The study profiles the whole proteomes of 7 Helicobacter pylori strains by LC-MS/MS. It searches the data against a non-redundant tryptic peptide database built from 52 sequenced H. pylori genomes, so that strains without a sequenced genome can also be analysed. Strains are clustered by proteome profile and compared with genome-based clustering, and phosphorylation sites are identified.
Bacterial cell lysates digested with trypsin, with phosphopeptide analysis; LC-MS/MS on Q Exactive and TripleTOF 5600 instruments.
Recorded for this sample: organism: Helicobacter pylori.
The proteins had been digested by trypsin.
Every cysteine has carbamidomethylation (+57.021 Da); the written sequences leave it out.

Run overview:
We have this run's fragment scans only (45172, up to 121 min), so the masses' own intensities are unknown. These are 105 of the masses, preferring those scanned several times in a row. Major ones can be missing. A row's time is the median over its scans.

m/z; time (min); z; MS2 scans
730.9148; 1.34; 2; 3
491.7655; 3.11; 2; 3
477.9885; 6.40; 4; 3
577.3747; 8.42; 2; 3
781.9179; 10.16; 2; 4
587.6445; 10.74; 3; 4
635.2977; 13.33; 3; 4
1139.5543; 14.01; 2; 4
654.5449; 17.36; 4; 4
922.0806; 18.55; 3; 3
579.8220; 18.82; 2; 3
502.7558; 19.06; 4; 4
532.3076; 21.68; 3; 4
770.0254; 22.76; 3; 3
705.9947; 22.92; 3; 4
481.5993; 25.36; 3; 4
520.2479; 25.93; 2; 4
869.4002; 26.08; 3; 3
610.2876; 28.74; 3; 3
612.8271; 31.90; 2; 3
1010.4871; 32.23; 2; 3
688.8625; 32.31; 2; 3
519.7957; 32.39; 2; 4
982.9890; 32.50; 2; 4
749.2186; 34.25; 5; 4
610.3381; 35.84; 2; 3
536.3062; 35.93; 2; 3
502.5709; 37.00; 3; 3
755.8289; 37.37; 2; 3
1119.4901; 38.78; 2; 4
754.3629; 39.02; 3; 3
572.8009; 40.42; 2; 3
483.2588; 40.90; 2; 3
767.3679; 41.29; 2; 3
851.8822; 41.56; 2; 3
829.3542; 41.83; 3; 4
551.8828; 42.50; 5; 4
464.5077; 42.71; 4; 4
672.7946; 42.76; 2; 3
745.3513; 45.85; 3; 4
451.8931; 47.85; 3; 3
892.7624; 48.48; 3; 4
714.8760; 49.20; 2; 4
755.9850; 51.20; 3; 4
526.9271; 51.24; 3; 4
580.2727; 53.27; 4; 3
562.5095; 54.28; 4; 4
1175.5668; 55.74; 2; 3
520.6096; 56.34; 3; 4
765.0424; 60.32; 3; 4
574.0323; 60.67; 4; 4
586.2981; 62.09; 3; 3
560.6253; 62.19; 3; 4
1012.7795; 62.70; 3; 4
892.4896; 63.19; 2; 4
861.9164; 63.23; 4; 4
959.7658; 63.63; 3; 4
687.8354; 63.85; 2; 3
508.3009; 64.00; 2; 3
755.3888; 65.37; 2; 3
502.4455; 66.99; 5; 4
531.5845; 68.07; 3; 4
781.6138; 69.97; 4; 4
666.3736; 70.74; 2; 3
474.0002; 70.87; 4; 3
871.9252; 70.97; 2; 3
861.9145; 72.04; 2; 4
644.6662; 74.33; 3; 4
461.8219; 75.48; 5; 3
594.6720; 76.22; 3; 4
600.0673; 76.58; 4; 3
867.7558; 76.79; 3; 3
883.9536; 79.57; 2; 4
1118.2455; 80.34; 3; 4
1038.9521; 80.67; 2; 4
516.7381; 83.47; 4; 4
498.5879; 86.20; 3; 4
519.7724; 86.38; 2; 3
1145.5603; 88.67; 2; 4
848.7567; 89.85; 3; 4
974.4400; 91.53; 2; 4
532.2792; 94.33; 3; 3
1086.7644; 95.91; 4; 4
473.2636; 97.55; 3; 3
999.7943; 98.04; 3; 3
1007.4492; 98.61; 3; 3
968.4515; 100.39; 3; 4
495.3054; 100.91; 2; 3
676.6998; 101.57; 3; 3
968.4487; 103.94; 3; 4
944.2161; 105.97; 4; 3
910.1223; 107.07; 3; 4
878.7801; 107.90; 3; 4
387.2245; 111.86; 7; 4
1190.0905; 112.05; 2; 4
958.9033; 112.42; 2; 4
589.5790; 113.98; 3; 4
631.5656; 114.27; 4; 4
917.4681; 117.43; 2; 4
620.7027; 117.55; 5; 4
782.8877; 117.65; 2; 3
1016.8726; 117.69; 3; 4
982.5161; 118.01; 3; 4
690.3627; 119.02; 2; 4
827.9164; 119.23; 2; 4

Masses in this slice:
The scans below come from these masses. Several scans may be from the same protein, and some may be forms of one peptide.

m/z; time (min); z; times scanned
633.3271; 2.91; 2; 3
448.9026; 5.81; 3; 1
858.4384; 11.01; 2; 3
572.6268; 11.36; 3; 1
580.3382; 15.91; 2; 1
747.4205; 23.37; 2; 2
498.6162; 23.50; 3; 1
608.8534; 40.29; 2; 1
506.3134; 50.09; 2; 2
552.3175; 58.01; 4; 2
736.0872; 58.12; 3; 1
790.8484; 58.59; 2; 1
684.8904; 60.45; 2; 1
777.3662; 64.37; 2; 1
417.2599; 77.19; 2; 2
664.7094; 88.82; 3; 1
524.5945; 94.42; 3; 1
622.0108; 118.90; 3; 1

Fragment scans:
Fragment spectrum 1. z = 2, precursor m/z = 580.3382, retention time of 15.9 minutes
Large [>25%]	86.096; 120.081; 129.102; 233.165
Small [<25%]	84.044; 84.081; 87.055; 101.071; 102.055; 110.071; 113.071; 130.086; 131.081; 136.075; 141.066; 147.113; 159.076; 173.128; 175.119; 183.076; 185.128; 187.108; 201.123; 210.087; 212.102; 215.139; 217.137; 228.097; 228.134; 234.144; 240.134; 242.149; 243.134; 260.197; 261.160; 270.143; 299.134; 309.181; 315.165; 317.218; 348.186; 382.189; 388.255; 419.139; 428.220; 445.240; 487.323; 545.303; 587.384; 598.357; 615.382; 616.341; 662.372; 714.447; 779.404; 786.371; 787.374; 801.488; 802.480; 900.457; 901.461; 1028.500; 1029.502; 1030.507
Rank 1: ASSLSVQVAGLK
Probability correct: 99%
Runners-up: -
Ions assigned:
84.044	imm Q-NH3
84.081	imm K-NH3
86.096	imm L/I
101.071	imm Q
129.102	y1-H2O+
130.086	y1-NH3+
131.081	a2+
141.066	b2-H2O+
147.113	y1+
159.076	b2+
228.097	b3-H2O+
228.134	int. VAG
242.149	int. AGL
260.197	y2+
315.165	int. SVQ
317.218	y3+
388.255	y4+
487.323	y5+
598.357	y6-NH3+
615.382	y6+
714.447	y7+
801.488	y8+

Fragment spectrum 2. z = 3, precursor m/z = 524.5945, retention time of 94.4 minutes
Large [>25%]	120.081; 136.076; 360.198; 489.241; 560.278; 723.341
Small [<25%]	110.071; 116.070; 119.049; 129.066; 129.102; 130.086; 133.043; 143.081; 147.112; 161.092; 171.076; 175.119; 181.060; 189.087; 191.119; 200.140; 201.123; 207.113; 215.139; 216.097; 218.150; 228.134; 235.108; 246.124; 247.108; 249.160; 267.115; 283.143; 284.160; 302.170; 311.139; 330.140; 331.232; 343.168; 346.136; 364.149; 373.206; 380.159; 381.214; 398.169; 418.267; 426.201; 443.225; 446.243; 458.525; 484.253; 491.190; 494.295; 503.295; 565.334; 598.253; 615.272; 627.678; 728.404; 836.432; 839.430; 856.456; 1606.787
Rank 1: STLAFDTLYAEGQR
Probability correct: 99%
Runners-up: -
Ions assigned:
120.081	imm F
136.076	imm Y
161.092	a2+
171.076	b2-H2O+
175.119	y1+
189.087	b2+
207.113	int. YA-CO
215.139	int. TL
235.108	int. YA
284.160	b3-H2O+
302.170	b3+
343.168	y3-NH3+
360.198	y3+
364.149	int. FDT
373.206	b4+
489.241	y4+
560.278	y5+
723.341	y6+
836.432	y7+
Likely also present: SQNIDGVQYFSLAK, charge 3, m/z 523.94; its peaks: y1+ 147.112, b2+ 216.097, y2+ 218.150, b3+ 330.140, y3+ 331.232, y4+ 418.267, b4+ 443.225, y5+ 565.334, b6+ 615.272, y7+ 856.456

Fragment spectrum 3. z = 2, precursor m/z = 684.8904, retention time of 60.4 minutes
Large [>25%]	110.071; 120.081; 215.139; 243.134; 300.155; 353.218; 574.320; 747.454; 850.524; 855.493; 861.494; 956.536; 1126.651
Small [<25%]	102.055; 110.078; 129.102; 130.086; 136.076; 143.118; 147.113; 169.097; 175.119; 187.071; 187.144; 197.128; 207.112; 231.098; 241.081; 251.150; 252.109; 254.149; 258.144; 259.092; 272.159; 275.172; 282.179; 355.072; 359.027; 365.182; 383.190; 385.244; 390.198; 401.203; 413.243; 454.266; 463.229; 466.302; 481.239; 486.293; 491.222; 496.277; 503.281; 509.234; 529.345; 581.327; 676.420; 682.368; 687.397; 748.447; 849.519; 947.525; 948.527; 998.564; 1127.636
Rank 1: IEGLTPAIAIDQK
Probability correct: 99%
Runners-up: -
Ions assigned:
102.055	imm E
129.102	y1-H2O+
130.086	y1-NH3+
147.113	y1+
215.139	a2+
243.134	b2+
258.144	y2-NH3+
272.159	a3+
275.172	y2+
282.179	int. PAI
300.155	b3+
353.218	int. PAIA
385.244	a4+
390.198	y3+
401.203	int. EGLT
413.243	b4+
466.302	int. PAIAI
496.277	b5-H2O+
503.281	y4+
574.320	y5+
581.327	int. PAIAID
687.397	y6+
855.493	y8+
956.536	y9+
1126.651	y11+
Likely also present: EELHNAFLQLR, charge 2, m/z 685.36; its peaks: y1+ 175.119, b2+ 259.092, b4+ 509.234, y4+ 529.345, y6+ 747.454, y7+ 861.494

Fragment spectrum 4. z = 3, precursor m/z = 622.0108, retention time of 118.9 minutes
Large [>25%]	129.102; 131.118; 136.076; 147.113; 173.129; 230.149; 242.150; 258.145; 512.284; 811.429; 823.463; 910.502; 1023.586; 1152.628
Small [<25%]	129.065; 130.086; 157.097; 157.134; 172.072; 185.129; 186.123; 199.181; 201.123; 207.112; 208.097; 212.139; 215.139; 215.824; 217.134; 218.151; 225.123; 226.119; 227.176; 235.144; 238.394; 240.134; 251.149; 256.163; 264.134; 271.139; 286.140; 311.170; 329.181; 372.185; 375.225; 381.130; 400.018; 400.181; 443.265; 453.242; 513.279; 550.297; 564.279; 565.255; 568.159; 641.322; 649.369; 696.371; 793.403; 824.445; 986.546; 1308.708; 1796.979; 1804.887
Rank 1: IQSLNGVEIVGLEHLDK
Probability correct: 99%
Runners-up: -
Ions assigned:
129.102	y1-H2O+
130.086	y1-NH3+
147.113	y1+
225.123	b2-NH3+
242.150	b2+
271.139	int. NGV
286.140	int. GVE
311.170	b3-H2O+
329.181	b3+
372.185	int. SLNG
375.225	y3+
400.181	int. NGVE
512.284	y4+
641.322	y5+
811.429	y7+
910.502	y8+
1023.586	y9+
1152.628	y10+
1308.708	y12+

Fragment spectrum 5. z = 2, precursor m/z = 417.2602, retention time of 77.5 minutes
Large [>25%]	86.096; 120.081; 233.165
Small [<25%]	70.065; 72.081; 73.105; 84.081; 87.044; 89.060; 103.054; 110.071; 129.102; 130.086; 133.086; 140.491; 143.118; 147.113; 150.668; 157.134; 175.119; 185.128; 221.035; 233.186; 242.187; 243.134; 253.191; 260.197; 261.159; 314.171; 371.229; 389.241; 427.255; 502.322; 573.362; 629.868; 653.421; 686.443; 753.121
Rank 1: FLALELK
Probability correct: 98%
Runners-up: -
Ions assigned:
84.081	imm K-NH3
86.096	imm L/I
120.081	imm F
129.102	y1-H2O+
130.086	y1-NH3+
147.113	y1+
157.134	int. LA-CO
185.128	int. LA
233.165	a2+
242.187	y2-H2O+
243.134	int. LE
260.197	y2+
261.159	b2+
314.171	int. ALE
371.229	y3-H2O+
389.241	y3+
427.255	int. LALE
502.322	y4+
573.362	y5+
686.443	y6+

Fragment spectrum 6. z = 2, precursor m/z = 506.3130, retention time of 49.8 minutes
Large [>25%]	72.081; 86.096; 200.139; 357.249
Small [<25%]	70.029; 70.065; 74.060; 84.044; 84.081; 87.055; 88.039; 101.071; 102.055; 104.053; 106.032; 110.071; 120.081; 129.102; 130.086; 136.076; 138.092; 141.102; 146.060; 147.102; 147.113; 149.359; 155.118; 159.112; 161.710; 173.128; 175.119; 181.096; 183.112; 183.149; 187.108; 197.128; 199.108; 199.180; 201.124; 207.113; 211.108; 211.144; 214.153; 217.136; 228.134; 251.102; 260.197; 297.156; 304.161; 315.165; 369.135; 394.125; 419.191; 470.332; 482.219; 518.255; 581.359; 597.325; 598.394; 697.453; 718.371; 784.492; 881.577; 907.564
Rank 1: NLSVQIPLK
Probability correct: 99%
Runners-up: -
Ions assigned:
70.065	imm P
72.081	imm V
84.044	imm Q-NH3
84.081	imm K-NH3
86.096	imm L/I
87.055	a1+
101.071	imm Q
129.102	y1-H2O+
130.086	y1-NH3+
147.113	y1+
159.112	int. SV-CO
173.128	int. LS-CO
183.112	int. LS-H2O
183.149	int. IP-CO
187.108	int. SV
200.139	a2+
201.124	int. LS
211.108	b2-NH3+
211.144	int. IP
228.134	b2+
260.197	y2+
297.156	b3-H2O+
315.165	b3+
357.249	y3+
470.332	y4+
581.359	y5-NH3+
598.394	y5+
697.453	y6+
784.492	y7+

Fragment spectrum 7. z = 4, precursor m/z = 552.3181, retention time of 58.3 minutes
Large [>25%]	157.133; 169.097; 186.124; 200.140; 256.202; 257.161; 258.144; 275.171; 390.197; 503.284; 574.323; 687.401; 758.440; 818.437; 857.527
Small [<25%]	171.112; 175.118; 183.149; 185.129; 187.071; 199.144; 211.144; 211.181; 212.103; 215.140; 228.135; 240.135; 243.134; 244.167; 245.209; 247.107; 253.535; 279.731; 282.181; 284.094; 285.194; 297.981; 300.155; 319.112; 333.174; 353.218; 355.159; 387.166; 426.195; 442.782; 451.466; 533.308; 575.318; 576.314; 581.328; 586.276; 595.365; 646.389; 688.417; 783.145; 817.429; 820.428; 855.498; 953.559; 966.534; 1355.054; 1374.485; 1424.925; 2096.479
Against scan 3, this peptide measures about 837.48 Da heavier. Recurring here: that scan's y2+, y3+, y4+, y5+, y6+ and y8+.
Rank 1: VGKPNVDKIEGLTPAIAIDQK
Probability correct: 90%
Runners-up: -
Ions assigned:
240.135	b5-NH3++
257.161	y2-H2O+
258.144	y2-NH3+
275.171	y2+
282.181	int. PAI
285.194	b3+
300.155	int. IEG
353.218	int. PAIA
390.197	y3+
503.284	y4+
574.323	y5+
581.328	int. PAIAID
595.365	b6+
687.401	y6+
758.440	y7+
855.498	y8+
966.534	b19++

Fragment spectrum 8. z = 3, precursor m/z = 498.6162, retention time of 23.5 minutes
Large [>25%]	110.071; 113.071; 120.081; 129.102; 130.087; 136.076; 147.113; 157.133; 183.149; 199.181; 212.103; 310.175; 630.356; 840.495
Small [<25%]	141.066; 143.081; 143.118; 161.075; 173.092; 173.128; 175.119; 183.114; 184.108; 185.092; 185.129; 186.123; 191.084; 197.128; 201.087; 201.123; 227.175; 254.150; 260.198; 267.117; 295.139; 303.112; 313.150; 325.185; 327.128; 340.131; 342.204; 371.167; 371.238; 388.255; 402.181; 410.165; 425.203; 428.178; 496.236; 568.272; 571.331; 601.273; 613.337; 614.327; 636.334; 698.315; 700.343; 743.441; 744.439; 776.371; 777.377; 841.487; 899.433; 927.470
Rank 1: ILDPNTPLNQGAIK
Probability correct: 99%
Runners-up: -
Ions assigned:
129.102	y1-H2O+
130.087	y1-NH3+
147.113	y1+
199.181	a2+
227.175	b2+
260.198	y2+
295.139	int. PNT-H2O
313.150	int. PNT
325.185	int. PLN
327.128	int. DPN
342.204	b3+
371.167	int. NQGA
388.255	y4+
428.178	int. DPNT
613.337	y6-NH3+
630.356	y6+
636.334	b6-H2O+
743.441	y7+
840.495	y8+

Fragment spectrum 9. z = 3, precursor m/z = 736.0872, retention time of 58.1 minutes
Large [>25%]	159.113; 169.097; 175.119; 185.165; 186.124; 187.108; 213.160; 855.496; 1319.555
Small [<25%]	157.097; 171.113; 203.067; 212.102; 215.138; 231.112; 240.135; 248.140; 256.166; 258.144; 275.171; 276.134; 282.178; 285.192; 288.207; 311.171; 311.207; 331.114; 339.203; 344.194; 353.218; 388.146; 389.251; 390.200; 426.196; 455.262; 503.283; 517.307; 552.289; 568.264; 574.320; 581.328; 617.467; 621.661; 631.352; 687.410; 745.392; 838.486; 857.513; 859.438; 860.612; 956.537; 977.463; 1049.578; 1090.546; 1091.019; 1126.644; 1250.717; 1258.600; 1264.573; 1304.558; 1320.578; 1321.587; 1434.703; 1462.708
The same neutral mass as scan 7, at another charge and at about the same time. The peaks in common include scan 7's b3+, y2+, y3+, y4+, y5+, y6+ and y8+.
Rank 1: VGKPNVDKIEGLTPAIAIDQK
Probability correct: 99%
Runners-up: -
Ions assigned:
157.097	b2+
240.135	b5-NH3++
256.166	int. AIA
258.144	y2-NH3+
275.171	y2+
285.192	b3+
311.171	int. PNV
353.218	int. PAIA
390.200	y3+
426.196	int. PNVD
503.283	y4+
574.320	y5+
581.328	int. PAIAID
687.410	y6+
838.486	b8+
855.496	y8+
956.537	y9+
1126.644	y11+
1250.717	b12+

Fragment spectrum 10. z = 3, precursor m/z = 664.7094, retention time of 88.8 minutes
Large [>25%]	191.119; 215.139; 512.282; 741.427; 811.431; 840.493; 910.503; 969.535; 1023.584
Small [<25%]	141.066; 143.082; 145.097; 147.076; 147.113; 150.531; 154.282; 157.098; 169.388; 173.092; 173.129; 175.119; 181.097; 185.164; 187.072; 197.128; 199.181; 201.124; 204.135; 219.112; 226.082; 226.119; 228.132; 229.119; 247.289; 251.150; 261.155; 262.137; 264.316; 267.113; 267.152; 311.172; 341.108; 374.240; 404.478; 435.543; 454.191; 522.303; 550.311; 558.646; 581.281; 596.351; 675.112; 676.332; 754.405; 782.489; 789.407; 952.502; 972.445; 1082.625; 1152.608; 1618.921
Against scan 4, the neutral mass is about 128.10 Da heavier. Recurring here: scan 4's y1+, y4+, y7+, y8+ and y9+.
Rank 1: KIQSLNGVEIVGLEHLDK
Probability correct: 99%
Runners-up: -
Ions assigned:
147.113	y1+
157.098	int. GV
173.129	int. SL-CO
201.124	int. SL
228.132	int. LN
229.119	int. VE
251.150	int. HL
262.137	y2+
512.282	y4+
741.427	b7+
754.405	y6+
811.431	y7+
840.493	b8+
910.503	y8+
952.502	b9-NH3+
969.535	b9+
1023.584	y9+
1082.625	b10+

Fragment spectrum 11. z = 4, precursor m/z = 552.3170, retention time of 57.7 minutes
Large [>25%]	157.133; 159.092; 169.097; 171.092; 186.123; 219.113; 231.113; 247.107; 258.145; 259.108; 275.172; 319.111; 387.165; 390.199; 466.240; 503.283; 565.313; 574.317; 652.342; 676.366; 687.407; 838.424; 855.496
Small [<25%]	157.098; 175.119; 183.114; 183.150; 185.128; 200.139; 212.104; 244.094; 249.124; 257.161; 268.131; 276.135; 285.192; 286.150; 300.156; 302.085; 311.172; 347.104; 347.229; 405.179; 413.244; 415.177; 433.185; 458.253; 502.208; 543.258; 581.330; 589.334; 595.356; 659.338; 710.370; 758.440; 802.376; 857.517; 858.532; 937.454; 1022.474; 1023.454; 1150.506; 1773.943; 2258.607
Same neutral mass as scan 9, at another charge and at about the same time. Shared peaks include that scan's b2+, b3+, y2+, y3+, y4+, y5+, y6+ and y8+.
Rank 1: VGKPNVDKIEGLTPAIAIDQK
Probability correct: 99%
Runners-up: -
Ions assigned:
157.098	b2+
183.114	b4-NH3++
257.161	y2-H2O+
258.145	y2-NH3+
275.172	y2+
285.192	b3+
300.156	int. IEG
311.172	int. PNV
390.199	y3+
503.283	y4+
574.317	y5+
581.330	int. PAIAID
595.356	b6+
687.407	y6+
758.440	y7+
855.496	y8+

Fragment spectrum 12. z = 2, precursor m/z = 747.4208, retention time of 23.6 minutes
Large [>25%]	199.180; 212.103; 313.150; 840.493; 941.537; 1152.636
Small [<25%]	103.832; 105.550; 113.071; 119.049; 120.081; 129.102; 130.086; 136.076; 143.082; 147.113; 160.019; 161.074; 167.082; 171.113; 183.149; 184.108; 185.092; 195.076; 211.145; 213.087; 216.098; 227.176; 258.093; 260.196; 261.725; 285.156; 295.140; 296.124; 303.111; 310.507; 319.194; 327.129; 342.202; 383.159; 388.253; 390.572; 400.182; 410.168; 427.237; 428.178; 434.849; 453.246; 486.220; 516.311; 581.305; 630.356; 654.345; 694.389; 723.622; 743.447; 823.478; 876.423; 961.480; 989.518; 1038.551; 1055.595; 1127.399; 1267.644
The same neutral mass as scan 8, in a different charge state and at about the same time. Recurring here: that scan's b2+, b3+, y1+, y2+, y4+, y6+, y7+ and y8+.
Rank 1: ILDPNTPLNQGAIK
Probability correct: 99%
Runners-up: -
Ions assigned:
129.102	y1-H2O+
130.086	y1-NH3+
147.113	y1+
183.149	int. PL-CO
184.108	int. PN-CO
185.092	int. DP-CO
199.180	a2+
211.145	int. PL
212.103	int. PN
213.087	int. DP
216.098	int. NT
227.176	b2+
260.196	y2+
295.140	int. PNT-H2O
313.150	int. PNT
327.129	int. DPN
342.202	b3+
388.253	y4+
428.178	int. DPNT
453.246	int. PLNQ
516.311	y5+
581.305	int. PLNQGA
630.356	y6+
654.345	b6+
743.447	y7+
823.478	y8-NH3+
840.493	y8+
941.537	y9+
1038.551	y10-NH3+
1055.595	y10+
1152.636	y11+

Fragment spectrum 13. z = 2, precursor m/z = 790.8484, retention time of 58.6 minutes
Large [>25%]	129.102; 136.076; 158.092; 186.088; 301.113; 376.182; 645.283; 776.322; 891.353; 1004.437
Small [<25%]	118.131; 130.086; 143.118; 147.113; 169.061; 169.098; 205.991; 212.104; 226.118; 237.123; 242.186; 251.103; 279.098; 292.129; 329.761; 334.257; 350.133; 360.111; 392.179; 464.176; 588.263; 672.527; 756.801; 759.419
Rank 1: NADYIIDMGPDGGDK
Probability correct: 99%
Runners-up: -
Ions assigned:
129.102	y1-H2O+
130.086	y1-NH3+
136.076	imm Y
147.113	y1+
158.092	a2+
169.061	b2-NH3+
186.088	b2+
251.103	int. DY-CO
279.098	int. DY
301.113	b3+
350.133	int. ADY
376.182	y4+
392.179	int. DYI
464.176	b4+
588.263	y6+
645.283	y7+
776.322	y8+
891.353	y9+
1004.437	y10+

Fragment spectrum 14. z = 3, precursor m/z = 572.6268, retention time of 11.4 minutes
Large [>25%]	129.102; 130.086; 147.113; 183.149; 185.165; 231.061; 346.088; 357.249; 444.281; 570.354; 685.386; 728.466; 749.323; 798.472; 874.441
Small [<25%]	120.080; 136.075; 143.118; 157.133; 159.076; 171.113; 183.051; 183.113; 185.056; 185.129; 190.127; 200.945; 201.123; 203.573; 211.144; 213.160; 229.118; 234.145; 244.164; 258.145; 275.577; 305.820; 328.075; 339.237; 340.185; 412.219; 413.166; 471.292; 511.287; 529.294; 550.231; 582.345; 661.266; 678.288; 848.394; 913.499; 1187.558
Rank 1: VIASGTPLEVAQNCEK
Probability correct: 90%
Runners-up: -
Ions assigned:
129.102	y1-H2O+
130.086	y1-NH3+
147.113	y1+
185.165	a2+
213.160	b2+
258.145	y2-H2O+
340.185	int. PLE
511.287	b6-H2O+
529.294	b6+
550.231	y4+
661.266	y5-NH3+
678.288	y5+
749.323	y6+
848.394	y7+
1187.558	y10+

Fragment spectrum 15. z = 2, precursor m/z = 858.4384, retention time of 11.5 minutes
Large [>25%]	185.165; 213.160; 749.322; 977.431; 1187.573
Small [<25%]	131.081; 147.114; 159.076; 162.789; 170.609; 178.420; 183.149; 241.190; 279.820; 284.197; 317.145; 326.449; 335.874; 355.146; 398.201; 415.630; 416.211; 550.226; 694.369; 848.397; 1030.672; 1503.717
The same neutral mass as scan 14, at another charge and at about the same time. Recurring here: that scan's b2+, y1+, y4+, y6+, y7+ and y10+.
Rank 1: VIASGTPLEVAQNCEK
Probability correct: 99%
Runners-up: -
Ions assigned:
131.081	int. AS-CO
147.114	y1+
159.076	int. AS
185.165	a2+
213.160	b2+
284.197	b3+
317.145	int. ASGT
550.226	y4+
749.322	y6+
848.397	y7+
977.431	y8+
1187.573	y10+
1503.717	y14+

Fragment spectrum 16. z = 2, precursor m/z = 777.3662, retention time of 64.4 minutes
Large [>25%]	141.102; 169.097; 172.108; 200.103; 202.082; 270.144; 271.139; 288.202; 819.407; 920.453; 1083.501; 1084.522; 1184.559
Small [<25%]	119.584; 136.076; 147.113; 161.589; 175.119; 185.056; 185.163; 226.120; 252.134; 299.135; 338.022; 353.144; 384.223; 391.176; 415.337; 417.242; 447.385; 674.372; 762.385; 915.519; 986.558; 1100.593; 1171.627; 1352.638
Rank 1: SNPATYTGVMDEIR
Probability correct: 99%
Runners-up: -
Ions assigned:
136.076	imm Y
141.102	int. PA-CO
169.097	int. PA
175.119	y1+
185.056	b2-NH3+
202.082	b2+
252.134	int. PAT-H2O
270.144	int. PAT
271.139	a3+
288.202	y2+
299.135	b3+
353.144	b4-NH3+
417.242	y3+
762.385	y6+
819.407	y7+
920.453	y8+
1083.501	y9+
1184.559	y10+
1352.638	y12+

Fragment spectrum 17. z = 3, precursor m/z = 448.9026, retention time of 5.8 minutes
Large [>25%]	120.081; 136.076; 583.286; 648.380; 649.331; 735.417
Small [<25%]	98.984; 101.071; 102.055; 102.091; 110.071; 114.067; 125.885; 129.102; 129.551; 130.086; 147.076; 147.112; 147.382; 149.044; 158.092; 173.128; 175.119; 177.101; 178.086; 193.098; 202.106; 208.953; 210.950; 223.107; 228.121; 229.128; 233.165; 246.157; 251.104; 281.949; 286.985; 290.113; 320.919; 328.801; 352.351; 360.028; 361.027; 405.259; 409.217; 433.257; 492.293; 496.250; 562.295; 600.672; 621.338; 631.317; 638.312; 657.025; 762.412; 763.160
Rank 1: RYLESLSSYAR
Probability correct: 99%
Runners-up: -
Ions assigned:
102.055	imm E
136.076	imm Y
158.092	y1-NH3+
175.119	y1+
223.107	int. SY-CO
229.128	y2-NH3+
246.157	y2+
251.104	int. SY
405.259	a3+
409.217	y3+
433.257	b3+
496.250	y4+
562.295	b4+
583.286	y5+
621.338	a5+
631.317	b5-H2O+
649.331	b5+
762.412	b6+

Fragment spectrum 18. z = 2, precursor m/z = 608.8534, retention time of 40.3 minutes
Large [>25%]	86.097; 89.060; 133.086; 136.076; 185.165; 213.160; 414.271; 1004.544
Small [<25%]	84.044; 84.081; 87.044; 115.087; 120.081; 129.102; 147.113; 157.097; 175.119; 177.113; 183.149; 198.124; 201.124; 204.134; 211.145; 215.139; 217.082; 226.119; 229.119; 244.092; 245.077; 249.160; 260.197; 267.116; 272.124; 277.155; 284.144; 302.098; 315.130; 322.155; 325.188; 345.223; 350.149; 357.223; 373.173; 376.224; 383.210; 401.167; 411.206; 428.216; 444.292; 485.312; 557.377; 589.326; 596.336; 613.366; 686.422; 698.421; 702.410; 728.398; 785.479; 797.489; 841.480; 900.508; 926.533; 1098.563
Rank 1: VIYLDQAPIGK
Probability correct: 99%
Runners-up: -
Ions assigned:
84.044	imm Q-NH3
84.081	imm K-NH3
86.097	imm L/I
129.102	y1-H2O+
136.076	imm Y
147.113	y1+
183.149	int. PI-CO
185.165	a2+
201.124	int. LD-CO
204.134	y2+
211.145	int. PI
213.160	b2+
229.119	int. LD
244.092	int. DQ
249.160	int. IY-CO
277.155	int. IY
315.130	int. DQA
376.224	b3+
414.271	y4+
428.216	int. LDQA
485.312	y5+
596.336	y6-NH3+
613.366	y6+
728.398	y7+
841.480	y8+
1004.544	y9+

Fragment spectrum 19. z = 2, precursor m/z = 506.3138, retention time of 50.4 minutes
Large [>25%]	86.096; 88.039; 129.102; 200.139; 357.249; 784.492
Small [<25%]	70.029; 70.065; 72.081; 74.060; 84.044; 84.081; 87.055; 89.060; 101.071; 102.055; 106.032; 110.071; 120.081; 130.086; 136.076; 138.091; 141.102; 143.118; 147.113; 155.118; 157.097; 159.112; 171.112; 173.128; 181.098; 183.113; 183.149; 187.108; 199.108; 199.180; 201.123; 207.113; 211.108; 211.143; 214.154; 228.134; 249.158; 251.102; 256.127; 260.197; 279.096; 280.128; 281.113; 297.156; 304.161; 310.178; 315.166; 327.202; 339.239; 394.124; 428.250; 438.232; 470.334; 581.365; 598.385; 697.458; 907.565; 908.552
Same precursor as scan 6. The peaks in common include scan 6's b3+, y1+, y2+, y3+, y4+, y5+, y6+ and y7+.
Rank 1: NLSVQIPLK
Probability correct: 99%
Runners-up: -
Ions assigned:
70.065	imm P
72.081	imm V
84.044	imm Q-NH3
84.081	imm K-NH3
86.096	imm L/I
87.055	a1+
101.071	imm Q
129.102	y1-H2O+
130.086	y1-NH3+
147.113	y1+
159.112	int. SV-CO
173.128	int. LS-CO
183.113	int. LS-H2O
183.149	int. IP-CO
187.108	int. SV
200.139	a2+
201.123	int. LS
211.108	b2-NH3+
211.143	int. IP
228.134	b2+
260.197	y2+
297.156	b3-H2O+
315.166	b3+
339.239	y3-H2O+
357.249	y3+
428.250	int. LSVQ
470.334	y4+
581.365	y5-NH3+
598.385	y5+
697.458	y6+
784.492	y7+

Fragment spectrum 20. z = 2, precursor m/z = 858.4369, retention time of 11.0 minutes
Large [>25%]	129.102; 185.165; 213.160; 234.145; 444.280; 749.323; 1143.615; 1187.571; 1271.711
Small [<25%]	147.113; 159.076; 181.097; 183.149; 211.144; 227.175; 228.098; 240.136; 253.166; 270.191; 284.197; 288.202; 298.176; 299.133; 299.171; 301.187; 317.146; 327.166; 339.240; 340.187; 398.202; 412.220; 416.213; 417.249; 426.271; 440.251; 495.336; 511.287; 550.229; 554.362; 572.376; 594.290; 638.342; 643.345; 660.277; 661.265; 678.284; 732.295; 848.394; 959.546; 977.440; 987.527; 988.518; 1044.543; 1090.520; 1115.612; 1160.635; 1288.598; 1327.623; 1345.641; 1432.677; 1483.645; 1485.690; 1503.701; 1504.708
Same neutral mass as scan 14, at another charge and at about the same time. Shared peaks include that scan's b2+, y1+, y4+, y5+, y6+, y7+ and y10+.
Rank 1: VIASGTPLEVAQNCEK
Probability correct: 99%
Runners-up: -
Ions assigned:
129.102	y1-H2O+
147.113	y1+
159.076	int. AS
183.149	int. PL-CO
185.165	a2+
211.144	int. PL
213.160	b2+
284.197	b3+
299.171	int. VAQ
317.146	int. ASGT
340.187	int. PLE
511.287	b6-H2O+
550.229	y4+
594.290	y10++
660.277	y5-H2O+
661.265	y5-NH3+
678.284	y5+
732.295	y6-NH3+
749.323	y6+
848.394	y7+
977.440	y8+
1090.520	y9+
1187.571	y10+
1327.623	y12-H2O+
1345.641	y12+
1432.677	y13+
1485.690	y14-H2O+
1503.701	y14+
1504.708	y14+ M+1
Likely also present: IRFPESSGIGVKPISK, charge 2, m/z 858.00; its peaks: y2+ 234.145, b2+ 270.191, y4+ 444.280, y5+ 572.376, b9+ 987.527, b10+ 1044.543, b11+ 1143.615, b12+ 1271.711

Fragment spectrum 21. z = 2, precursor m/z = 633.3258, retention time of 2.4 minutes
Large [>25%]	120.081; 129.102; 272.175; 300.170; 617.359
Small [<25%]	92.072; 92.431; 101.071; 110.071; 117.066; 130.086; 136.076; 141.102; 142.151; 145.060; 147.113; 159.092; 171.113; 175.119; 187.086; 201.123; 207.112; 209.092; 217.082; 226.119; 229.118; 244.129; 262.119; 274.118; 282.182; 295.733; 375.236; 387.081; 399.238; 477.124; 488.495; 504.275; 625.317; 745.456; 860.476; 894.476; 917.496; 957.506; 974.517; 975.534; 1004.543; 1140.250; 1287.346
Rank 1: GSFNDKLESLR
Probability correct: 99%
Runners-up: -
Ions assigned:
117.066	a2+
120.081	imm F
145.060	b2+
175.119	y1+
274.118	b3-H2O+
375.236	y3+
504.275	y4+
617.359	y5+
745.456	y6+
860.476	y7+
957.506	y8-NH3+
974.517	y8+

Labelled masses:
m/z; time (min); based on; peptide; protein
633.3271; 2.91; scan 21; GSFNDKLESLR; uvrA
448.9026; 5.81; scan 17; RYLESLSSYAR; uvrA
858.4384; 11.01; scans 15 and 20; VIASGTPLEVAQNCEK; uvrA
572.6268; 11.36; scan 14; VIASGTPLEVAQNCEK; uvrA
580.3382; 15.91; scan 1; ASSLSVQVAGLK; uvrA
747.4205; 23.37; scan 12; ILDPNTPLNQGAIK; uvrA
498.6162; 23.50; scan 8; ILDPNTPLNQGAIK; uvrA
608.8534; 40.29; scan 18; VIYLDQAPIGK; uvrA
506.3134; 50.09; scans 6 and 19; NLSVQIPLK; uvrA
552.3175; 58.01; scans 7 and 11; VGKPNVDKIEGLTPAIAIDQK; uvrA
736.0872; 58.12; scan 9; VGKPNVDKIEGLTPAIAIDQK; uvrA
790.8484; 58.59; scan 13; NADYIIDMGPDGGDK; uvrA
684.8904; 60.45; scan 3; IEGLTPAIAIDQK; uvrA
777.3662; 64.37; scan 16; SNPATYTGVMDEIR; uvrA
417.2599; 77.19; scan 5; FLALELK; uvrA
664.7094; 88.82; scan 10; KIQSLNGVEIVGLEHLDK; a variant or close relative of uvrA
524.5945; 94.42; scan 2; STLAFDTLYAEGQR; uvrA
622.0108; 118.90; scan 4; IQSLNGVEIVGLEHLDK; a variant or close relative of uvrA

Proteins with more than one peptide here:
- Scans 1, 2, 3, 4, 5, 6, 7, 8, 9, 10, 11, 12, 13, 14, 15, 16, 17, 18, 19, 20 and 21: 15 peptides of UvrABC system protein A (uvrA, P56474) or of its close relatives.